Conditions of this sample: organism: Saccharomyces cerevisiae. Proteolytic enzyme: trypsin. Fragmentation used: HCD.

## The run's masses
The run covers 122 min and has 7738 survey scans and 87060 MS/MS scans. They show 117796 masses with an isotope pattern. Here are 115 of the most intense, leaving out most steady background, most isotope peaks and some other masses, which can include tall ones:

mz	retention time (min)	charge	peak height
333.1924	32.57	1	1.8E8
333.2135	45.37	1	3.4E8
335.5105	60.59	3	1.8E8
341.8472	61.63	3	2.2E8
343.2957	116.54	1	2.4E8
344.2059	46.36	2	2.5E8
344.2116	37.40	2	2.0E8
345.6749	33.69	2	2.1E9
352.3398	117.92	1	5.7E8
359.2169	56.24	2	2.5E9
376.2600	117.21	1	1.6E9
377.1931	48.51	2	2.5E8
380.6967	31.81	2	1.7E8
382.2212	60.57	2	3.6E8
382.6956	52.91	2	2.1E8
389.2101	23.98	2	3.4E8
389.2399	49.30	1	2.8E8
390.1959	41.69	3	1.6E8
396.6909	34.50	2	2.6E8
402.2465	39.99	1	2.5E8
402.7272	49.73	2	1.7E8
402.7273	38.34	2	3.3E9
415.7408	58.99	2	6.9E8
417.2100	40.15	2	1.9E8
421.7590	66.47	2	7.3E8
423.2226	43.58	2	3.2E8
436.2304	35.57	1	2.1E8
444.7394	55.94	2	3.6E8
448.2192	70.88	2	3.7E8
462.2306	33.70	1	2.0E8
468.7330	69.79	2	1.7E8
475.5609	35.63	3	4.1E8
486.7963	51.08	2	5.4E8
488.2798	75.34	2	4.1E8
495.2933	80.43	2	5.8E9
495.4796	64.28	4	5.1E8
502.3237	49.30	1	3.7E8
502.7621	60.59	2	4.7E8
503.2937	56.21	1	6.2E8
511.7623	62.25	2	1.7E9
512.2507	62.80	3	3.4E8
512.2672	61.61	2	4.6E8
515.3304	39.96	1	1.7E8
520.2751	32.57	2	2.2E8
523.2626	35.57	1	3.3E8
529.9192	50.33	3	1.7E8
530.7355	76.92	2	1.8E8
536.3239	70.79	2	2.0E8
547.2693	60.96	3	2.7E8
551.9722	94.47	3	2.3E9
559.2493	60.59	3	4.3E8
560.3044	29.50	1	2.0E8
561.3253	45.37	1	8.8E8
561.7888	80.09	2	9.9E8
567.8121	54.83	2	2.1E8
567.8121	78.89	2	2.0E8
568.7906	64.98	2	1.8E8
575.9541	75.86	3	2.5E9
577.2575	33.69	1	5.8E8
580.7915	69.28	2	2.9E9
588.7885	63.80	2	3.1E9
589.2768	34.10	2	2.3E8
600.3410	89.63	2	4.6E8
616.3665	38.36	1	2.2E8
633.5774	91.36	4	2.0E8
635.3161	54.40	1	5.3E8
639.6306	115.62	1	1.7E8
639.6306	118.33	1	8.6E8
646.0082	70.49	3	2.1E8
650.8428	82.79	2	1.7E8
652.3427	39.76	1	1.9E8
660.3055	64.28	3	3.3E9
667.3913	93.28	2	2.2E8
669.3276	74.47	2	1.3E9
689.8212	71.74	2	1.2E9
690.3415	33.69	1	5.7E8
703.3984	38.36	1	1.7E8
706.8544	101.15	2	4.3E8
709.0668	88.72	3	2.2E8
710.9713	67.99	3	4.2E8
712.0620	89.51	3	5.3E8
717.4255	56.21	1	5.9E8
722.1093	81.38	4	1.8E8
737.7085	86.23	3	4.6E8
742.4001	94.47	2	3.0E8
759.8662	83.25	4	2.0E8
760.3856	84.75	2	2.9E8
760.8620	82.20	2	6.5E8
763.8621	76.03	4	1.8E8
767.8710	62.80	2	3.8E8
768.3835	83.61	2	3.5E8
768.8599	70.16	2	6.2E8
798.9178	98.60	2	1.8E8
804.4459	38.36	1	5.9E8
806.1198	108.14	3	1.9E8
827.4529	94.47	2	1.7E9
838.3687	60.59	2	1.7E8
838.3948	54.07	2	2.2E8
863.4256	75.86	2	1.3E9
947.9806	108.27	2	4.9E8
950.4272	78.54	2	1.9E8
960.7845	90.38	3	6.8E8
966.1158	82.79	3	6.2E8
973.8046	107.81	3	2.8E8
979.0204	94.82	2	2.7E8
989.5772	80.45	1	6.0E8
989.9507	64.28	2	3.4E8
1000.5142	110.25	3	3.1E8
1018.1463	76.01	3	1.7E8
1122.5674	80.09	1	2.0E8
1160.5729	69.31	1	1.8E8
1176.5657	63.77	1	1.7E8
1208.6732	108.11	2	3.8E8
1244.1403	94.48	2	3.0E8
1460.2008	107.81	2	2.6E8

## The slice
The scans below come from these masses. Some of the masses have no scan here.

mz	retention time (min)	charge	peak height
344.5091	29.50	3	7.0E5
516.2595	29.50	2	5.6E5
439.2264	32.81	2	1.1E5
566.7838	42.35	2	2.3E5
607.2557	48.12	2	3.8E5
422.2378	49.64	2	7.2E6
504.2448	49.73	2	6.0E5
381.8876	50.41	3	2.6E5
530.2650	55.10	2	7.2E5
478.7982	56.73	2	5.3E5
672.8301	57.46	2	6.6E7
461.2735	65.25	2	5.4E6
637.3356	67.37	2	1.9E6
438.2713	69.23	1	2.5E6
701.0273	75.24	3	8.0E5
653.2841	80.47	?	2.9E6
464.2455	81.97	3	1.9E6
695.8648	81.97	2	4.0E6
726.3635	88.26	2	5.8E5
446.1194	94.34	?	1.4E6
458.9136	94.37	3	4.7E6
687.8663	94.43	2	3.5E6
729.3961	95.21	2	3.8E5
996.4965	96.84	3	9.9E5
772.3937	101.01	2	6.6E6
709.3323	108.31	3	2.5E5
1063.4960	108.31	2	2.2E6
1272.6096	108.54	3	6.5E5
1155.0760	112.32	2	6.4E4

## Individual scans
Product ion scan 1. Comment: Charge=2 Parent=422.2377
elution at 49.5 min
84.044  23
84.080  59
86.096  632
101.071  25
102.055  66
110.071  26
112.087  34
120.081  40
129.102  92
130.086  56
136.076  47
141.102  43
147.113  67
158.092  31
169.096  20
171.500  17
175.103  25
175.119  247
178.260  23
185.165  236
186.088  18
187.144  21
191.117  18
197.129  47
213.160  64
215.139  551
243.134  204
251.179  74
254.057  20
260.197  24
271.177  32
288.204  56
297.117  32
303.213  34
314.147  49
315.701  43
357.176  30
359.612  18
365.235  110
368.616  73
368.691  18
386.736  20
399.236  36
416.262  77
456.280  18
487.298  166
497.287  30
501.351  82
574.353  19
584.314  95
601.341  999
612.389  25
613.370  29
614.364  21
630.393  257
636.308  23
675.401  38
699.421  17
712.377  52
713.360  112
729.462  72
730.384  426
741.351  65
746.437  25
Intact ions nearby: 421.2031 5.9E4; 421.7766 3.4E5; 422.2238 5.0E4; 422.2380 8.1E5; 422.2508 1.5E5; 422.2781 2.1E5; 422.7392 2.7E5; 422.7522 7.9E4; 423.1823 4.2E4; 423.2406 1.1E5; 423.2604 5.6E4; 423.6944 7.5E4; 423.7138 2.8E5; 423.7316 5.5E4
Putative IDs:
  LENAQLR (very high, 99%)
Ion assignments:
imm E-H2O	84.044
imm L/I	86.096
imm Q	101.071
imm E	102.055
imm R-NH3	112.087
y1-NH3	158.092
y1	175.119
internal NA	186.088
a2	215.139
b2	243.134
y2-NH3	271.177
y2	288.204
internal NAQ	314.147
b3	357.176
y3-NH3	399.236
y3	416.262
y4	487.298
y5-NH3	584.314
y5	601.341
y6-H2O	712.377
y6-NH3	713.360
y6	730.384

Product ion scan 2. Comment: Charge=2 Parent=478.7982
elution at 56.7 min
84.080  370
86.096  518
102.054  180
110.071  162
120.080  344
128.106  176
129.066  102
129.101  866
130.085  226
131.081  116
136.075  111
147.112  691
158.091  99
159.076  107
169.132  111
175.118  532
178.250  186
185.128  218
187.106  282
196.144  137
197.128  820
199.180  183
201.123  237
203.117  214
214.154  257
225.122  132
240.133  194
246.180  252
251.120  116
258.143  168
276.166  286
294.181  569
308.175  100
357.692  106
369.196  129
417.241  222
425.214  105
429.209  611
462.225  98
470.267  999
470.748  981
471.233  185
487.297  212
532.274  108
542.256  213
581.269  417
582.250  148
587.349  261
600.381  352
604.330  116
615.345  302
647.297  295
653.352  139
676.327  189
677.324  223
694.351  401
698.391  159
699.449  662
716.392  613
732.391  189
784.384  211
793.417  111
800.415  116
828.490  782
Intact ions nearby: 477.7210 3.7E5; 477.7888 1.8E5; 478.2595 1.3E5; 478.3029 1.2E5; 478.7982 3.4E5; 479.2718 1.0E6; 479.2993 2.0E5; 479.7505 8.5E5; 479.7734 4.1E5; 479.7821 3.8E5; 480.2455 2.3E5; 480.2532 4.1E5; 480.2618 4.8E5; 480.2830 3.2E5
Putative IDs:
  KEVLAQIR (very high, 99%)
Ion assignments:
imm K-NH3	84.080
imm L/I	86.096
imm E	102.054
y1-NH3	158.091
y1	175.118
b2-H2O	240.133
b2	258.143
y4-NH3	470.267
y4	487.297
y5	600.381
y6	699.449
y7	828.490

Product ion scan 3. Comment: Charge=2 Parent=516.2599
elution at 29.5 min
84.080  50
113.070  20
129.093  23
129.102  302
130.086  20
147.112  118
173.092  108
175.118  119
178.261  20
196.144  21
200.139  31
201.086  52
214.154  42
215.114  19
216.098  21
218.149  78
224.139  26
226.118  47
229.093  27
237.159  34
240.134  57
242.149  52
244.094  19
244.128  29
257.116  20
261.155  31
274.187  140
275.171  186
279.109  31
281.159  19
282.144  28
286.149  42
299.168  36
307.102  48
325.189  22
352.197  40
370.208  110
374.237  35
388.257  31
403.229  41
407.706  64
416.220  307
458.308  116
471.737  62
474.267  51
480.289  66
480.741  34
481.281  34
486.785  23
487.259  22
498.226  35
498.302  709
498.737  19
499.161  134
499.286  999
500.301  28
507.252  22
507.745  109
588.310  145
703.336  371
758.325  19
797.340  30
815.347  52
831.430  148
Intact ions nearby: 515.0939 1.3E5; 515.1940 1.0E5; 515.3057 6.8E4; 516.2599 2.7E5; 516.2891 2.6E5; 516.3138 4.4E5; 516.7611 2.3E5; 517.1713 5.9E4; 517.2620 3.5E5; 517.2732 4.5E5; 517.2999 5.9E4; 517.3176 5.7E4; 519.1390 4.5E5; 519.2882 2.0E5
Putative IDs:
  AEKDNAEVR (very high, 99%)
Ion assignments:
imm K-NH3	84.080
a2	173.092
y1	175.118
b2	201.086
y2	274.187
y3	403.229
y7-NH3++	407.706
y7++	416.220
y8-H2O++	471.737
y4	474.267
y8++	480.741
precursor-H2O++	507.252
precursor-NH3++	507.745
y5	588.310
y6	703.336
b7	758.325
y7	831.430

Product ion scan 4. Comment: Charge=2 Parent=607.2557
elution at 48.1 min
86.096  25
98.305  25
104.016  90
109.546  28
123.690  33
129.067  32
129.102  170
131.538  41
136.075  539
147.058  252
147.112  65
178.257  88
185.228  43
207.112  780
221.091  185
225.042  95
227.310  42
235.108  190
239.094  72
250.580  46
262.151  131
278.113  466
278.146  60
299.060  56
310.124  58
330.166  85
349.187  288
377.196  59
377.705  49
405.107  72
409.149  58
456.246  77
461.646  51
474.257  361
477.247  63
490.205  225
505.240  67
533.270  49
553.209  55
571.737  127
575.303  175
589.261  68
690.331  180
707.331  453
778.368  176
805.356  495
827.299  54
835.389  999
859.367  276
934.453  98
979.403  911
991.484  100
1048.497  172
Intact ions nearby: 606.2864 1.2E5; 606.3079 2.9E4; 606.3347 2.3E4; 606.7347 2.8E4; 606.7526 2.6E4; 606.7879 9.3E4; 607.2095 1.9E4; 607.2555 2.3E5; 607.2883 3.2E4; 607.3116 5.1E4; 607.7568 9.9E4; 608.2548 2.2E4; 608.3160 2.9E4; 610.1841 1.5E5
Putative IDs:
  AYC[+71.0371]DDTPTEK (high, 90%)
Ion assignments:
y1-H2O	129.102
imm Y	136.075
y1	147.112
a2	207.112
b2	235.108
internal C[+71.0371]DD	405.107
b3	409.149
y4-H2O	456.246
y4	474.257
y8++	490.205
y9++	571.737
y5	575.303
y6	690.331
y7	805.356
y8	979.403
Probable co-eluting peptide: YGGVGATTNESR, 2+, precursor 606.29. Ions: b2 221.091, y2 262.151, b3 278.113, b6 505.240, b8 707.331, y7 778.368, y8 835.389, y9 934.453, y10 991.484, y11 1048.497

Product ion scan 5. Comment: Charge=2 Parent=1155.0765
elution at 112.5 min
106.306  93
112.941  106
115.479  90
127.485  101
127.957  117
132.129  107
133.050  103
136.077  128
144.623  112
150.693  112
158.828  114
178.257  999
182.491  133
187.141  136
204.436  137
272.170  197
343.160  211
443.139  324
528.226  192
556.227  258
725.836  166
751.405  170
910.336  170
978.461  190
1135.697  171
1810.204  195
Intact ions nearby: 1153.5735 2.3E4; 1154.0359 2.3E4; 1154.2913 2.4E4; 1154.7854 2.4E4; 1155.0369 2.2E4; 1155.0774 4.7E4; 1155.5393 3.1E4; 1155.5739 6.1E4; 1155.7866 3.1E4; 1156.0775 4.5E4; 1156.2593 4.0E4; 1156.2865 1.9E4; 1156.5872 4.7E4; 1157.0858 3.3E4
Putative IDs:
  (pyro)-QSEDIFTELADILHSNQIPR (low, 60%)
  anything else (low, 40%)
Ion assignments:
y2	272.170
b4	443.139
a5	528.226
b5	556.227

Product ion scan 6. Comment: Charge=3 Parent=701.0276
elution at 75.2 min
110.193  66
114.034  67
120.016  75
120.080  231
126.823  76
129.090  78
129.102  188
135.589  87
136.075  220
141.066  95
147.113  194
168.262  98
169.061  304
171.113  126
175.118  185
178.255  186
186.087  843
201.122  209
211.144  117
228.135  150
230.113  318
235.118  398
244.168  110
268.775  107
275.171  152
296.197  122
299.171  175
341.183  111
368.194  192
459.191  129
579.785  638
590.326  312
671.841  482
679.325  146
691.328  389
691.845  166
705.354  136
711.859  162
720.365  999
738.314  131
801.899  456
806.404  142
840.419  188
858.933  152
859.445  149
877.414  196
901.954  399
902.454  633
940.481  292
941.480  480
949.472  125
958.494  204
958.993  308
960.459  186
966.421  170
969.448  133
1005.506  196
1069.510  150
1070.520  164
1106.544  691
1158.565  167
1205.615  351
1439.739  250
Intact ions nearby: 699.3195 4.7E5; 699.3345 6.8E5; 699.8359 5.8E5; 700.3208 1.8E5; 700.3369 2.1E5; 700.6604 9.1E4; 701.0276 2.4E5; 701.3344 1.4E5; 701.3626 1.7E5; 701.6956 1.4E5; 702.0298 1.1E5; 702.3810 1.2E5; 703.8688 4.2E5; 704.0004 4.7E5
Putative IDs:
  ANLSIYPHVTQATDTSNIR (very high, 99%)
Ion assignments:
imm Y	136.075
b2-NH3	169.061
y1	175.118
b2	186.087
internal LS	201.122
internal NL	228.135
internal TQ	230.113
internal PH	235.118
b3	299.171
b4-H2O	368.194
y5	590.326
y12++	671.841
y6	705.354
y13-NH3++	711.859
y13++	720.365
y14++	801.899
y7	806.404
y16++	901.954
y16++ M+1	902.454
y17++	958.494
y17++ M+1	958.993
y9	1005.506
y10	1106.544
y11	1205.615
y13	1439.739

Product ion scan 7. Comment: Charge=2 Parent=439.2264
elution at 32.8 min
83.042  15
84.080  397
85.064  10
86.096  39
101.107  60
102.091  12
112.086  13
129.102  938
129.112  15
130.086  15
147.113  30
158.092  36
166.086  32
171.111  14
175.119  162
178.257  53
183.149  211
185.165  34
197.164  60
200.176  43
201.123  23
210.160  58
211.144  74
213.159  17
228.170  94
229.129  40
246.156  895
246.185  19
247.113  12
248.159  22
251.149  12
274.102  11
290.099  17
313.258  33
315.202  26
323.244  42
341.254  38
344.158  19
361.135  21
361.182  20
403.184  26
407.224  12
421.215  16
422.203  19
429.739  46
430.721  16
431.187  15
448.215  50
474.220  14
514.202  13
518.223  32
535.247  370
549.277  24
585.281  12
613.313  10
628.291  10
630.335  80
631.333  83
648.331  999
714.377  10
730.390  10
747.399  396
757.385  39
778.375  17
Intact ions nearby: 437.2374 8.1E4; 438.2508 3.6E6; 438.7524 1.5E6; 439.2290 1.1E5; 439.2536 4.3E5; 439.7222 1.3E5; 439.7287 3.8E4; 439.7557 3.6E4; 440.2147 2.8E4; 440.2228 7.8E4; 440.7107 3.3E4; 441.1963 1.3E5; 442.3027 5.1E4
Putative IDs: no confident match

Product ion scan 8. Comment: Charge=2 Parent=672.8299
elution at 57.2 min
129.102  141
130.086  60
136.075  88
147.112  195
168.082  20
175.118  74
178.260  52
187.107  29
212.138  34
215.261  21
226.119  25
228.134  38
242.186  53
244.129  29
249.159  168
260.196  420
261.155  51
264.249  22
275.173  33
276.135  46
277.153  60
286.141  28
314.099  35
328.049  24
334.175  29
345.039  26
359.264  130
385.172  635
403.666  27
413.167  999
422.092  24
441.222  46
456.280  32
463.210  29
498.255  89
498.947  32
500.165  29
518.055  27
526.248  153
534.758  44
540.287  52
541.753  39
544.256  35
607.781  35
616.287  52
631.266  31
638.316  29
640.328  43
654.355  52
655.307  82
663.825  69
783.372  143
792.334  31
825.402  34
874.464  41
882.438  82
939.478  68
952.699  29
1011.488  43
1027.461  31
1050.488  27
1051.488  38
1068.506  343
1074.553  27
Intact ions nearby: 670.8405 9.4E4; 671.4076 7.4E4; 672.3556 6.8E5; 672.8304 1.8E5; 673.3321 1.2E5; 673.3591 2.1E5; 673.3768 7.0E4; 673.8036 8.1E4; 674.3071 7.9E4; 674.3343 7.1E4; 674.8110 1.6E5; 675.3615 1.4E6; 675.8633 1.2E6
Putative IDs:
  LYGEVNEVHER (very high, 99%)
Ion assignments:
imm Y	136.075
y1	175.118
a2	249.159
b2	277.153
internal GEV	286.141
b3	334.175
y3	441.222
y9-NH3++	526.248
y9++	534.758
y4	540.287
y10-NH3++	607.781
y10++	616.287
precursor-H2O++	663.825
y6	783.372
y7	882.438
y8	1011.488
y9-H2O	1050.488
y9-NH3	1051.488
y9	1068.506

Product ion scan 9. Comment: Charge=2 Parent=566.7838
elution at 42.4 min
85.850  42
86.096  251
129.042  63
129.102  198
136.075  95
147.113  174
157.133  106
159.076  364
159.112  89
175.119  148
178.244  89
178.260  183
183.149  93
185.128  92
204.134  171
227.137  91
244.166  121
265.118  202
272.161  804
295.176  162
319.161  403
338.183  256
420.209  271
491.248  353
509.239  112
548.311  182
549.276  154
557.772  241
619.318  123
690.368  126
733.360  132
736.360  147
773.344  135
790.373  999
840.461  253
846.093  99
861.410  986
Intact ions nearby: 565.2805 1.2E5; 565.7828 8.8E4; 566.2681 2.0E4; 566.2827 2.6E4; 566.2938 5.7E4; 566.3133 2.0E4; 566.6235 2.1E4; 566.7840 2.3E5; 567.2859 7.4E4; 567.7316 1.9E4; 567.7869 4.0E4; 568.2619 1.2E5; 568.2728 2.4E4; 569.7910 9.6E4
Putative IDs:
  TGLAGNQATN(deam)GK (very high, 98%)
Ion assignments:
imm L/I	86.096
y1-H2O	129.102
y1	147.113
internal LA-CO	157.133
b2	159.076
internal LA	185.128
y2	204.134
a3	244.166
b3	272.161
y3	319.161
y4	420.209
y5	491.248
precursor-H2O++	557.772
y7	733.360
y8-NH3	773.344
y8	790.373
y9	861.410

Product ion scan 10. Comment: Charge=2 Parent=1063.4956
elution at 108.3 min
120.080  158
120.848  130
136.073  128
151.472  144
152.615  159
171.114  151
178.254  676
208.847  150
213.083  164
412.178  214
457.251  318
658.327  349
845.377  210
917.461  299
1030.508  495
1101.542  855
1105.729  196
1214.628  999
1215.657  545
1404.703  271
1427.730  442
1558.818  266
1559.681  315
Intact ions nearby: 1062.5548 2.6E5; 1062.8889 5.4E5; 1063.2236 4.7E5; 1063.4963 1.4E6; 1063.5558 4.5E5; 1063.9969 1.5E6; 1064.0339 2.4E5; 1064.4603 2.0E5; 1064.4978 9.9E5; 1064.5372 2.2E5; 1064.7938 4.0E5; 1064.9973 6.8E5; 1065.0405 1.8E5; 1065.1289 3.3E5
Putative IDs:
  YSDAMMNVLAQMISNPNAR (high, 90%)
Ion assignments:
y4	457.251
y6	658.327
y9	1030.508
y10	1101.542
y11	1214.628
y13	1427.730

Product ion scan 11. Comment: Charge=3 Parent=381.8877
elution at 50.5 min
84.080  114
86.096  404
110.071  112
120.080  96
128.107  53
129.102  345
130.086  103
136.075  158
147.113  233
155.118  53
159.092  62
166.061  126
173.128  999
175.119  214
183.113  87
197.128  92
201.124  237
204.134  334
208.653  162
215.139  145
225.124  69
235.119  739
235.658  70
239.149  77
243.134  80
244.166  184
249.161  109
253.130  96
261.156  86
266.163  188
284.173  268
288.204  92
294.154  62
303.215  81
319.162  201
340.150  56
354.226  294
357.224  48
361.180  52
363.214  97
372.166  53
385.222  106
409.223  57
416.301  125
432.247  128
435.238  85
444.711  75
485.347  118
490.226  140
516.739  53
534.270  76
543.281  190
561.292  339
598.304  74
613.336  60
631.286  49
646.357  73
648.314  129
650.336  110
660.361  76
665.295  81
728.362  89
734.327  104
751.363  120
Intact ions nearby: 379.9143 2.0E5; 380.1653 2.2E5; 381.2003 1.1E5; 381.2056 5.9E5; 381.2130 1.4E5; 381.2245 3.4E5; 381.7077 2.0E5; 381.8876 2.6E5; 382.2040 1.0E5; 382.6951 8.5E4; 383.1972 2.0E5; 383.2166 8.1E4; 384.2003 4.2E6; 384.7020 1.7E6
Putative IDs:
  VRELDDIRK (very high, 99%)
Ion assignments:
imm K-NH3	84.080
imm L/I	86.096
b2-NH3++	120.080
y1-H2O	129.102
y1-NH3	130.086
y1	147.113
y3++	208.653
b2-NH3	239.149
y4++	266.163
y2	303.215
a3	357.224
b3	385.222
y3	416.301
b5	613.336
y5	646.357
b6	728.362

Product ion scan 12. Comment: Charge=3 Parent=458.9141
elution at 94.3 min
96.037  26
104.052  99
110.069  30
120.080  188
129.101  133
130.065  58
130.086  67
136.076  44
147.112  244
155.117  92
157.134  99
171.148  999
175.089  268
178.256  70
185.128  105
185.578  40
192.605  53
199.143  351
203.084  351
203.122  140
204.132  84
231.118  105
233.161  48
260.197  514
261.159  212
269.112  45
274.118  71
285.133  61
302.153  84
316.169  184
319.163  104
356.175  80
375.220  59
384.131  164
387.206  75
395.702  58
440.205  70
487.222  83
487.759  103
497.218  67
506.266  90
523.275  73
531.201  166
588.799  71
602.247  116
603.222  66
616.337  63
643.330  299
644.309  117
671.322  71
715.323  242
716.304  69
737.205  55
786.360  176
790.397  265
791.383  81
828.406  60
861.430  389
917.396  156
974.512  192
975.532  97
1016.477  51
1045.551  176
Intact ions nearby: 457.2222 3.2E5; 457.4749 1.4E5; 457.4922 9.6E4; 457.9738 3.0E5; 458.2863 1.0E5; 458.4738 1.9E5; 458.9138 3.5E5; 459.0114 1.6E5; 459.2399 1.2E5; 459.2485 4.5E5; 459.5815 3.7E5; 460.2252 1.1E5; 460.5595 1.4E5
Putative IDs:
  VVMALAFHMDIK (very high, 99%)
Ion assignments:
imm M	104.052
imm H	110.069
imm F	120.080
y1-H2O	129.101
y1-NH3	130.086
y1	147.112
internal AL-CO	157.134
a2	171.148
internal MA-CO	175.089
internal AL	185.128
b2	199.143
internal MA	203.084
internal VM-CO	203.122
internal VM	231.118
y2	260.197
internal FH	285.133
internal VMA	302.153
internal MAL	316.169
internal AFH	356.175
y3	375.220
internal HMD	384.131
internal MALA	387.206
y6++	395.702
y8++	487.759
internal HMDI	497.218
y4	506.266
y9++	523.275
internal FHMD	531.201
y10++	588.799
y5	643.330
y6	790.397
y7	861.430
y8	974.512
y9	1045.551

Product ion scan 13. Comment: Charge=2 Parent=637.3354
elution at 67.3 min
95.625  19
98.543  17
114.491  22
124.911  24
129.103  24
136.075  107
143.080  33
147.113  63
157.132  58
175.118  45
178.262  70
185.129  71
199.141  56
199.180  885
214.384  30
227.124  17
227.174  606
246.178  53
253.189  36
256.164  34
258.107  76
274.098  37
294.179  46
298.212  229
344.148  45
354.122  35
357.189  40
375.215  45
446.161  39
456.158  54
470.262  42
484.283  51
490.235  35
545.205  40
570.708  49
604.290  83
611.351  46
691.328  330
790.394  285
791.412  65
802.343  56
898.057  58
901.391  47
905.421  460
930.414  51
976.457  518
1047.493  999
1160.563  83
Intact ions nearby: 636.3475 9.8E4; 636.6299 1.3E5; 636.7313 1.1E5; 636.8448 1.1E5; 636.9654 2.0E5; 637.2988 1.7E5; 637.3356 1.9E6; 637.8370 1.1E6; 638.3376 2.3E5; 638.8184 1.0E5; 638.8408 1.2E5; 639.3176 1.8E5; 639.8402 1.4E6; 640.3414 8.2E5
Putative IDs:
  LLAADVSNDEVK (very high, 99%)
Ion assignments:
y1-H2O	129.103
internal AA	143.080
y1	147.113
internal LA-CO	157.132
internal LA	185.129
a2	199.180
b2	227.174
y2	246.178
internal LAA	256.164
internal AAD	258.107
b3	298.212
b5	484.283
y5	604.290
y6	691.328
y7	790.394
y8	905.421
y9	976.457
y10	1047.493
y11	1160.563

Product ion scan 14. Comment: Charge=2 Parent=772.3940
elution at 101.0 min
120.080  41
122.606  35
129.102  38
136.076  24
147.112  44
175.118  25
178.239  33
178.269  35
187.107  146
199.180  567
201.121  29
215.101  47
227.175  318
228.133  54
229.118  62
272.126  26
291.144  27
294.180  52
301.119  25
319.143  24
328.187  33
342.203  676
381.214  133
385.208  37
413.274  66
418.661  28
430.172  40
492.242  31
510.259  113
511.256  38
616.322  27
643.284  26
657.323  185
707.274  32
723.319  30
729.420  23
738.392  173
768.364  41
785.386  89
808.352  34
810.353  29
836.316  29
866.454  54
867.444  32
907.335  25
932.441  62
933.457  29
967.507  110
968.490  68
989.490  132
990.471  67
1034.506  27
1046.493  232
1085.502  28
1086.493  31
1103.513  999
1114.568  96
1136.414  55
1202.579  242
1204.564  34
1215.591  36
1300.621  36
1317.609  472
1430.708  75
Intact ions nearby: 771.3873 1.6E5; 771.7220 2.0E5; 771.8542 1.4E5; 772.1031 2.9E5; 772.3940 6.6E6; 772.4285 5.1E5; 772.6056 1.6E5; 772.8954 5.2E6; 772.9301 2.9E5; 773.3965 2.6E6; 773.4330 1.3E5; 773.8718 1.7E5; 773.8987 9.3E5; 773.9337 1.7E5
Putative IDs:
  ILDVGGGFQFESFK (very high, 99%)
Ion assignments:
imm F	120.080
y1-H2O	129.102
y1	147.112
internal DV-CO	187.107
a2	199.180
internal LD-CO	201.121
internal DV	215.101
b2	227.175
internal LD	229.118
internal DVG	272.126
y2	294.180
internal LDV	328.187
b3	342.203
y3	381.214
internal LDVG	385.208
y4-H2O	492.242
y4	510.259
y5	657.323
y6-NH3	768.364
y6	785.386
y7	932.441
y8	989.490
y9	1046.493
y10-H2O	1085.502
y10-NH3	1086.493
y10	1103.513
y11	1202.579
y12	1317.609
y13	1430.708

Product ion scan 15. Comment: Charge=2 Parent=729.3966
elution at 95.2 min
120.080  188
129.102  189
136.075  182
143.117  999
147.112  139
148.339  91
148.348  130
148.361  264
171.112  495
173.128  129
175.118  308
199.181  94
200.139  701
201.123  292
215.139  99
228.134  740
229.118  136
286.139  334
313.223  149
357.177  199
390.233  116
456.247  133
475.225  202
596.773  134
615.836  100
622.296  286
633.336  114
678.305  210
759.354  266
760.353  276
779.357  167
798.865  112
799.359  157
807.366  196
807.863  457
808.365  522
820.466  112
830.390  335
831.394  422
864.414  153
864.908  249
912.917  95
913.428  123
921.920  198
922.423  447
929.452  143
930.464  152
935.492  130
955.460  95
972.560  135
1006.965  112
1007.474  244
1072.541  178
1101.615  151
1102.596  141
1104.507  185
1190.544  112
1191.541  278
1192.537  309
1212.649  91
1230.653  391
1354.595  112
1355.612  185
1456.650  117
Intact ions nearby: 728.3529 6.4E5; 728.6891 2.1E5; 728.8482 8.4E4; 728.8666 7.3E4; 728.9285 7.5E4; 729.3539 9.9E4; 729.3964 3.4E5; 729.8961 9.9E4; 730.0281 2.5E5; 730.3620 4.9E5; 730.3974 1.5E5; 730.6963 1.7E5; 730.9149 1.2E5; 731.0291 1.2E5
Putative IDs:
  NIEELENLLKDK (very high, 99%)
Ion assignments:
y1-H2O	129.102
y1	147.112
a2	200.139
b2	228.134
b3	357.177
y3	390.233
y10++	615.836
b8	955.460
y8	972.560
y9	1101.615
y10-H2O	1212.649
y10	1230.653

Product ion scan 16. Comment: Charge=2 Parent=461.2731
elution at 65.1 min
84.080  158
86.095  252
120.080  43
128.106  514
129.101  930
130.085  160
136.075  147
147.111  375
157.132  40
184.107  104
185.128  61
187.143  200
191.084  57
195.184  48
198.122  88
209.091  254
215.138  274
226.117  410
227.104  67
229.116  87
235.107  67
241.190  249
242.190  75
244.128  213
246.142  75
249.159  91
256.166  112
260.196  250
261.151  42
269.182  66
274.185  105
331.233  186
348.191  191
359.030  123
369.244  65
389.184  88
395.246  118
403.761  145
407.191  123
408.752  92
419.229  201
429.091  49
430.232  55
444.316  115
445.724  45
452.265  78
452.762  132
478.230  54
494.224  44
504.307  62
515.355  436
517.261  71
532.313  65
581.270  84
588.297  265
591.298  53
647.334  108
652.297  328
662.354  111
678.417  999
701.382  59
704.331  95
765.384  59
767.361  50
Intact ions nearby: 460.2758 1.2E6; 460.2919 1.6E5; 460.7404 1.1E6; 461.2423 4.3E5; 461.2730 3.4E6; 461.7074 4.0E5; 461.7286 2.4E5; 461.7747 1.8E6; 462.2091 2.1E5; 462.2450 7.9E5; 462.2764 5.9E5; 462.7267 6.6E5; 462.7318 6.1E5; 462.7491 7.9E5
Putative IDs:
  DKYALALK (very high, 99%)
Ion assignments:
imm K-NH3	84.080
imm L/I	86.095
y1-H2O	129.101
y1-NH3	130.085
imm Y	136.075
y1	147.111
internal AL-CO	157.132
internal AL	185.128
b2-H2O	226.117
b2-NH3	227.104
internal YA	235.107
b2	244.128
internal ALA	256.166
y2	260.196
y3	331.233
internal YAL	348.191
b3-H2O	389.184
y7-NH3++	395.246
y7++	403.761
b3	407.191
internal YALA	419.229
y4	444.316
precursor-H2O++	452.265
precursor-NH3++	452.762
b4	478.230
y5	515.355
b6	662.354
y6	678.417

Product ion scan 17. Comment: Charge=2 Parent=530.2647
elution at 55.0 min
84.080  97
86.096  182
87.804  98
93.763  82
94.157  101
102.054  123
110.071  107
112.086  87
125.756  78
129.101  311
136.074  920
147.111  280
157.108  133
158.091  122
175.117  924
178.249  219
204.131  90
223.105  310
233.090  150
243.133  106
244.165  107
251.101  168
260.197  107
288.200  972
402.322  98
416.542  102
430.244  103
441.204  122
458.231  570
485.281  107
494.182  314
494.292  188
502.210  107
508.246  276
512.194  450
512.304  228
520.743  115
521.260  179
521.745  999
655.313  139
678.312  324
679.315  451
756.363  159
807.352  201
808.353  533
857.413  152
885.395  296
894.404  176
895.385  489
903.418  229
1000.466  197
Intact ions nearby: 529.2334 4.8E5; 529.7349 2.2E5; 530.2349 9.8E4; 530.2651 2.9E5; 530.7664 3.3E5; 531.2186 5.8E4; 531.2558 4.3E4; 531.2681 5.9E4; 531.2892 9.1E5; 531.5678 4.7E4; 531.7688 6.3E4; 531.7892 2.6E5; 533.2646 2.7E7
Putative IDs:
  RSYTFTER (moderate, 80%)
  anything else (very low, 20%)
Ion assignments:
imm E	102.054
imm R-NH3	112.086
imm Y	136.074
y1-H2O	157.108
y1-NH3	158.091
y1	175.117
b4	508.246
precursor-H2O++	521.260
precursor-NH3++	521.745
b5	655.313
b6	756.363
b7	885.395
y7	903.418

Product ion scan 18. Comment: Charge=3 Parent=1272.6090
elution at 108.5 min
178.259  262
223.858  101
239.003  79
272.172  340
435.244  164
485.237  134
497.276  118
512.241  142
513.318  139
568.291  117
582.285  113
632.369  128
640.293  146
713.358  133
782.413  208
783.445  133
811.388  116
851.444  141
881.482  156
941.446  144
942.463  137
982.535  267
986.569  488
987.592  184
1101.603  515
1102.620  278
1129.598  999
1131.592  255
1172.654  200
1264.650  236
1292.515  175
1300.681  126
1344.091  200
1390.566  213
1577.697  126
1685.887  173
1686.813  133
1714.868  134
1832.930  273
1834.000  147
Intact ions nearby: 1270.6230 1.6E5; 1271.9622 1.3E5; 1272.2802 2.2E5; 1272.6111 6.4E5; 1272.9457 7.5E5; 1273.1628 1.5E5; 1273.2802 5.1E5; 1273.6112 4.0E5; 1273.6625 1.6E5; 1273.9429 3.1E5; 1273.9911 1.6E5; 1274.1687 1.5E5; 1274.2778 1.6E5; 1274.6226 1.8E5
Putative IDs: none found

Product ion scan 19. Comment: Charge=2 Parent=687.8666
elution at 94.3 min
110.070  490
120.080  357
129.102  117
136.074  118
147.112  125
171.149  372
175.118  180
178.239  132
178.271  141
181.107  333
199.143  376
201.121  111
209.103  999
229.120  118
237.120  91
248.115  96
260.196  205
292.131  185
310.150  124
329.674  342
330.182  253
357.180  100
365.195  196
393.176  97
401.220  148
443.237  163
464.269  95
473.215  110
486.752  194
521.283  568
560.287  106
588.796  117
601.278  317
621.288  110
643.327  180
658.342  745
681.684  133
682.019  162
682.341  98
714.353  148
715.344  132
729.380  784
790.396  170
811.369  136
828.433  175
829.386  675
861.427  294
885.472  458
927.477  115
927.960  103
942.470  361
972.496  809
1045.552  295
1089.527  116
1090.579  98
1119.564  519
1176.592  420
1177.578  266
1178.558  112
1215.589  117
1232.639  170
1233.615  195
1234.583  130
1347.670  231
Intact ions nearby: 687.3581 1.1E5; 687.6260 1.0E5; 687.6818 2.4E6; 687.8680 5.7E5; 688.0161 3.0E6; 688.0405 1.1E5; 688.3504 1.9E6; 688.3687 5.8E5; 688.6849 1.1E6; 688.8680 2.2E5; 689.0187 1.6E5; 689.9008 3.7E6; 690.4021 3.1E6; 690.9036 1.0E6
The same neutral mass as scan 12, at another charge and at about the same time. The peaks in common include that scan's b2, y1, y2, y5, y6, y7, y9 and y10++.
Putative IDs:
  VVMALAFHMDIK (very high, 99%)
Ion assignments:
imm H	110.070
imm F	120.080
y1-H2O	129.102
y1	147.112
a2	171.149
b2	199.143
y2	260.196
b3	330.182
b4	401.220
y10++	588.796
y5	643.327
y6	790.396
y7	861.427
y9	1045.552
y10	1176.592

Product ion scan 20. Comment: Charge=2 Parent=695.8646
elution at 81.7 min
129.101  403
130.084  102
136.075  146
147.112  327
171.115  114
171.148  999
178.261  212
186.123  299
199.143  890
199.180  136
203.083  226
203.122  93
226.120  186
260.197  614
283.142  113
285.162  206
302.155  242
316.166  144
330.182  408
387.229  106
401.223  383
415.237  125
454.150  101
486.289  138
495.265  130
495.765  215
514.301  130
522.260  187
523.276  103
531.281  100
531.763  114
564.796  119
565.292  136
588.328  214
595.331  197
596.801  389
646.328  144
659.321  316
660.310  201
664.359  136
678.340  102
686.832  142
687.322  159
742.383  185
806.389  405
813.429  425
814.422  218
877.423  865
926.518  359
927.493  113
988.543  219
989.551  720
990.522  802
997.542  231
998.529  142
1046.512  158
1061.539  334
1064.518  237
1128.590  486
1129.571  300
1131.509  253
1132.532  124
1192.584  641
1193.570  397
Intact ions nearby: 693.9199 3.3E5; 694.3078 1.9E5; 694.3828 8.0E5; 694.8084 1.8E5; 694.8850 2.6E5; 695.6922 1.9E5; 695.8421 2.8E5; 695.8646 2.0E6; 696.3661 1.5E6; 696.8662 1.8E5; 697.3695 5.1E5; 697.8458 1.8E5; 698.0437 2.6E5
Compared with scan 12, the neutral mass is about 15.99 Da heavier. Shared peaks include scan 12's b2, y1 and y2. Shifted by that mass: scan 12's y4 to 522.260, y5 to 659.321, y6 to 806.389, y7 to 877.423, y8 to 990.522.
Putative IDs:
  VVMALAFHM(ox)DIK (very high, 99%)
Ion assignments:
y1-H2O	129.101
y1-NH3	130.084
y1	147.112
a2	171.148
b2	199.143
internal MA	203.083
y2	260.197
internal VMA	302.155
internal MAL	316.166
b3	330.182
b4	401.223
internal VMAL	415.237
y8++	495.765
b5	514.301
y4	522.260
y9++	531.281
y10-CH4SO++	564.796
y10++	596.801
y11++	646.328
y5	659.321
y6	806.389
y7-CH4SO	813.429
y7	877.423
y8	990.522
y9-CH4SO	997.542
y9	1061.539
y10-CH4SO	1128.590
y10	1192.584

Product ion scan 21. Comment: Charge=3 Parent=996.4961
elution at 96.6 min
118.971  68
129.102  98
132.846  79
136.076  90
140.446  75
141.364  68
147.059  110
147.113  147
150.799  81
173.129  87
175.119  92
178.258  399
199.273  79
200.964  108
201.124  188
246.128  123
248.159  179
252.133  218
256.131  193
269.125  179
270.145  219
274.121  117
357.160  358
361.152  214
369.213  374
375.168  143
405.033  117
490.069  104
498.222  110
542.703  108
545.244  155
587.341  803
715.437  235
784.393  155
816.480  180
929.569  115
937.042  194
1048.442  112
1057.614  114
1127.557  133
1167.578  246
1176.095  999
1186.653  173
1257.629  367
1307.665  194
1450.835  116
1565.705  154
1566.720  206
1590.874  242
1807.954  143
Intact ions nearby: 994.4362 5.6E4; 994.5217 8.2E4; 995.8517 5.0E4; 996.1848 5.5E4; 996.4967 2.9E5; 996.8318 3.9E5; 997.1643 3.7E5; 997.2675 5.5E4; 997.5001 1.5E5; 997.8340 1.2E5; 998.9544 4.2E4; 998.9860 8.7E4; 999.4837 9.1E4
Putative IDs:
  ISC[+71.0371]VYPGNFESEGFTVEQLTKPEITK (high, 90%)
Ion assignments:
y1-H2O	129.102
imm Y	136.076
y1	147.113
a2	173.129
b2	201.124
internal C[+71.0371]V-CO	246.128
y2	248.159
internal PGN	269.125
internal C[+71.0371]V	274.121
b3-H2O	357.160
internal SC[+71.0371]V	361.152
b3	375.168
y5	587.341
y6	715.437
y7	816.480
y8	929.569
y9	1057.614
y20++	1127.557
y21-NH3++	1167.578
y21++	1176.095
y10	1186.653
y22++	1257.629
y14	1590.874

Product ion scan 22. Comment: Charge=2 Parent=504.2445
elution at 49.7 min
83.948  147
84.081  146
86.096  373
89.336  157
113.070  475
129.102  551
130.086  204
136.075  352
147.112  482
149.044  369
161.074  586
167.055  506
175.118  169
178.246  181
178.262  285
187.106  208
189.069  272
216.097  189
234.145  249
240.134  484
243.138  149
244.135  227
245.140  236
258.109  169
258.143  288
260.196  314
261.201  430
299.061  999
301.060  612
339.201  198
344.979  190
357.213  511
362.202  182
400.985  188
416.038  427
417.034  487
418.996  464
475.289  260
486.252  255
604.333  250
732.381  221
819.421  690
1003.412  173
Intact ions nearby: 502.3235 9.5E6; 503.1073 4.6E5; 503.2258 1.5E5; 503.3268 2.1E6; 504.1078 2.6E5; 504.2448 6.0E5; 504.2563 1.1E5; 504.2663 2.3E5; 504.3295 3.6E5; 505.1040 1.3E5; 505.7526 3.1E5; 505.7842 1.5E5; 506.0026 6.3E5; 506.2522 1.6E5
Putative IDs:
  GMSQEIQSK (very high, 99%)
Ion assignments:
imm K-NH3	84.081
imm L/I	86.096
y1-H2O	129.102
y1-NH3	130.086
y1	147.112
a2	161.074
b2	189.069
y2	234.145
y3	362.202
y4	475.289
y5	604.333
y6	732.381
y7	819.421

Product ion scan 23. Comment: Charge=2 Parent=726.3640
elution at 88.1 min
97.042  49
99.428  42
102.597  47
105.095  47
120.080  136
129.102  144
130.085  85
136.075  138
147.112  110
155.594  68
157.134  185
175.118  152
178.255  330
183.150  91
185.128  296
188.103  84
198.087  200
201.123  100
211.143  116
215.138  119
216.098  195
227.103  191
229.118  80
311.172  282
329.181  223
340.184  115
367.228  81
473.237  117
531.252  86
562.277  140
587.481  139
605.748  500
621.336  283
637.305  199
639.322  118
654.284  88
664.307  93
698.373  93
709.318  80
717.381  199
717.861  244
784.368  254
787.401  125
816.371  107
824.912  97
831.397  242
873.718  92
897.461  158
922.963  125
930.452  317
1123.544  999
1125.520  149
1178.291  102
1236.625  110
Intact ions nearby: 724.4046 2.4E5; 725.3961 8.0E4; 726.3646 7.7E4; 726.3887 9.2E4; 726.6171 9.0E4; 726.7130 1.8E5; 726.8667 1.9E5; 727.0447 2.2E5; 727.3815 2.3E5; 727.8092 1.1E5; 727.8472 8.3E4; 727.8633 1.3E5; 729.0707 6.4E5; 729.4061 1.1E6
Putative IDs:
  QSIPELFSGAC[+71.0371]TK (high, 90%)
Ion assignments:
imm F	120.080
y1-H2O	129.102
y1-NH3	130.085
y1	147.112
a2	188.103
b2-H2O	198.087
b2	216.098
b3-H2O	311.172
b3	329.181
internal IPE	340.184
y10++	562.277
y6	637.305
precursor-NH3++	717.861
y7	784.368
y8	897.461
y10	1123.544
y11	1236.625

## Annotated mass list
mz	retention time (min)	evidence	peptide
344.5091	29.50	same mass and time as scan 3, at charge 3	AEKDNAEVR
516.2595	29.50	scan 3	AEKDNAEVR
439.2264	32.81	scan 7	unknown
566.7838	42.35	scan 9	TGLAGNQATN(deam)GK
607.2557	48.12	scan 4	AYC[+71.0371]DDTPTEK
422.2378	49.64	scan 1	LENAQLR
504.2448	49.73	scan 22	GMSQEIQSK
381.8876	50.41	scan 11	VRELDDIRK
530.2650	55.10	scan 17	RSYTFTER (uncertain)
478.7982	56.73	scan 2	KEVLAQIR
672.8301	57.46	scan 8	LYGEVNEVHER
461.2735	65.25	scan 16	DKYALALK
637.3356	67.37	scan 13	LLAADVSNDEVK
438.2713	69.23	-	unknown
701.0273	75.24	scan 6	ANLSIYPHVTQATDTSNIR
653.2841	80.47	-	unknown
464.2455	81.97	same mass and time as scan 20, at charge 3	VVMALAFHM(ox)DIK
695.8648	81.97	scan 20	VVMALAFHM(ox)DIK
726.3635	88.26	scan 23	QSIPELFSGAC[+71.0371]TK
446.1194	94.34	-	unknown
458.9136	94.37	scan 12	VVMALAFHMDIK
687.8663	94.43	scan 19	VVMALAFHMDIK
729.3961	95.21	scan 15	NIEELENLLKDK
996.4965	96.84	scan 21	ISC[+71.0371]VYPGNFESEGFTVEQLTKPEITK
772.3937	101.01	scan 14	ILDVGGGFQFESFK
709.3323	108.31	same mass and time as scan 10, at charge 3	YSDAMMNVLAQMISNPNAR
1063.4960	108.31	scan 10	YSDAMMNVLAQMISNPNAR
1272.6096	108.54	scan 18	unknown
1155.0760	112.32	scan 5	(pyro)-QSEDIFTELADILHSNQIPR (uncertain)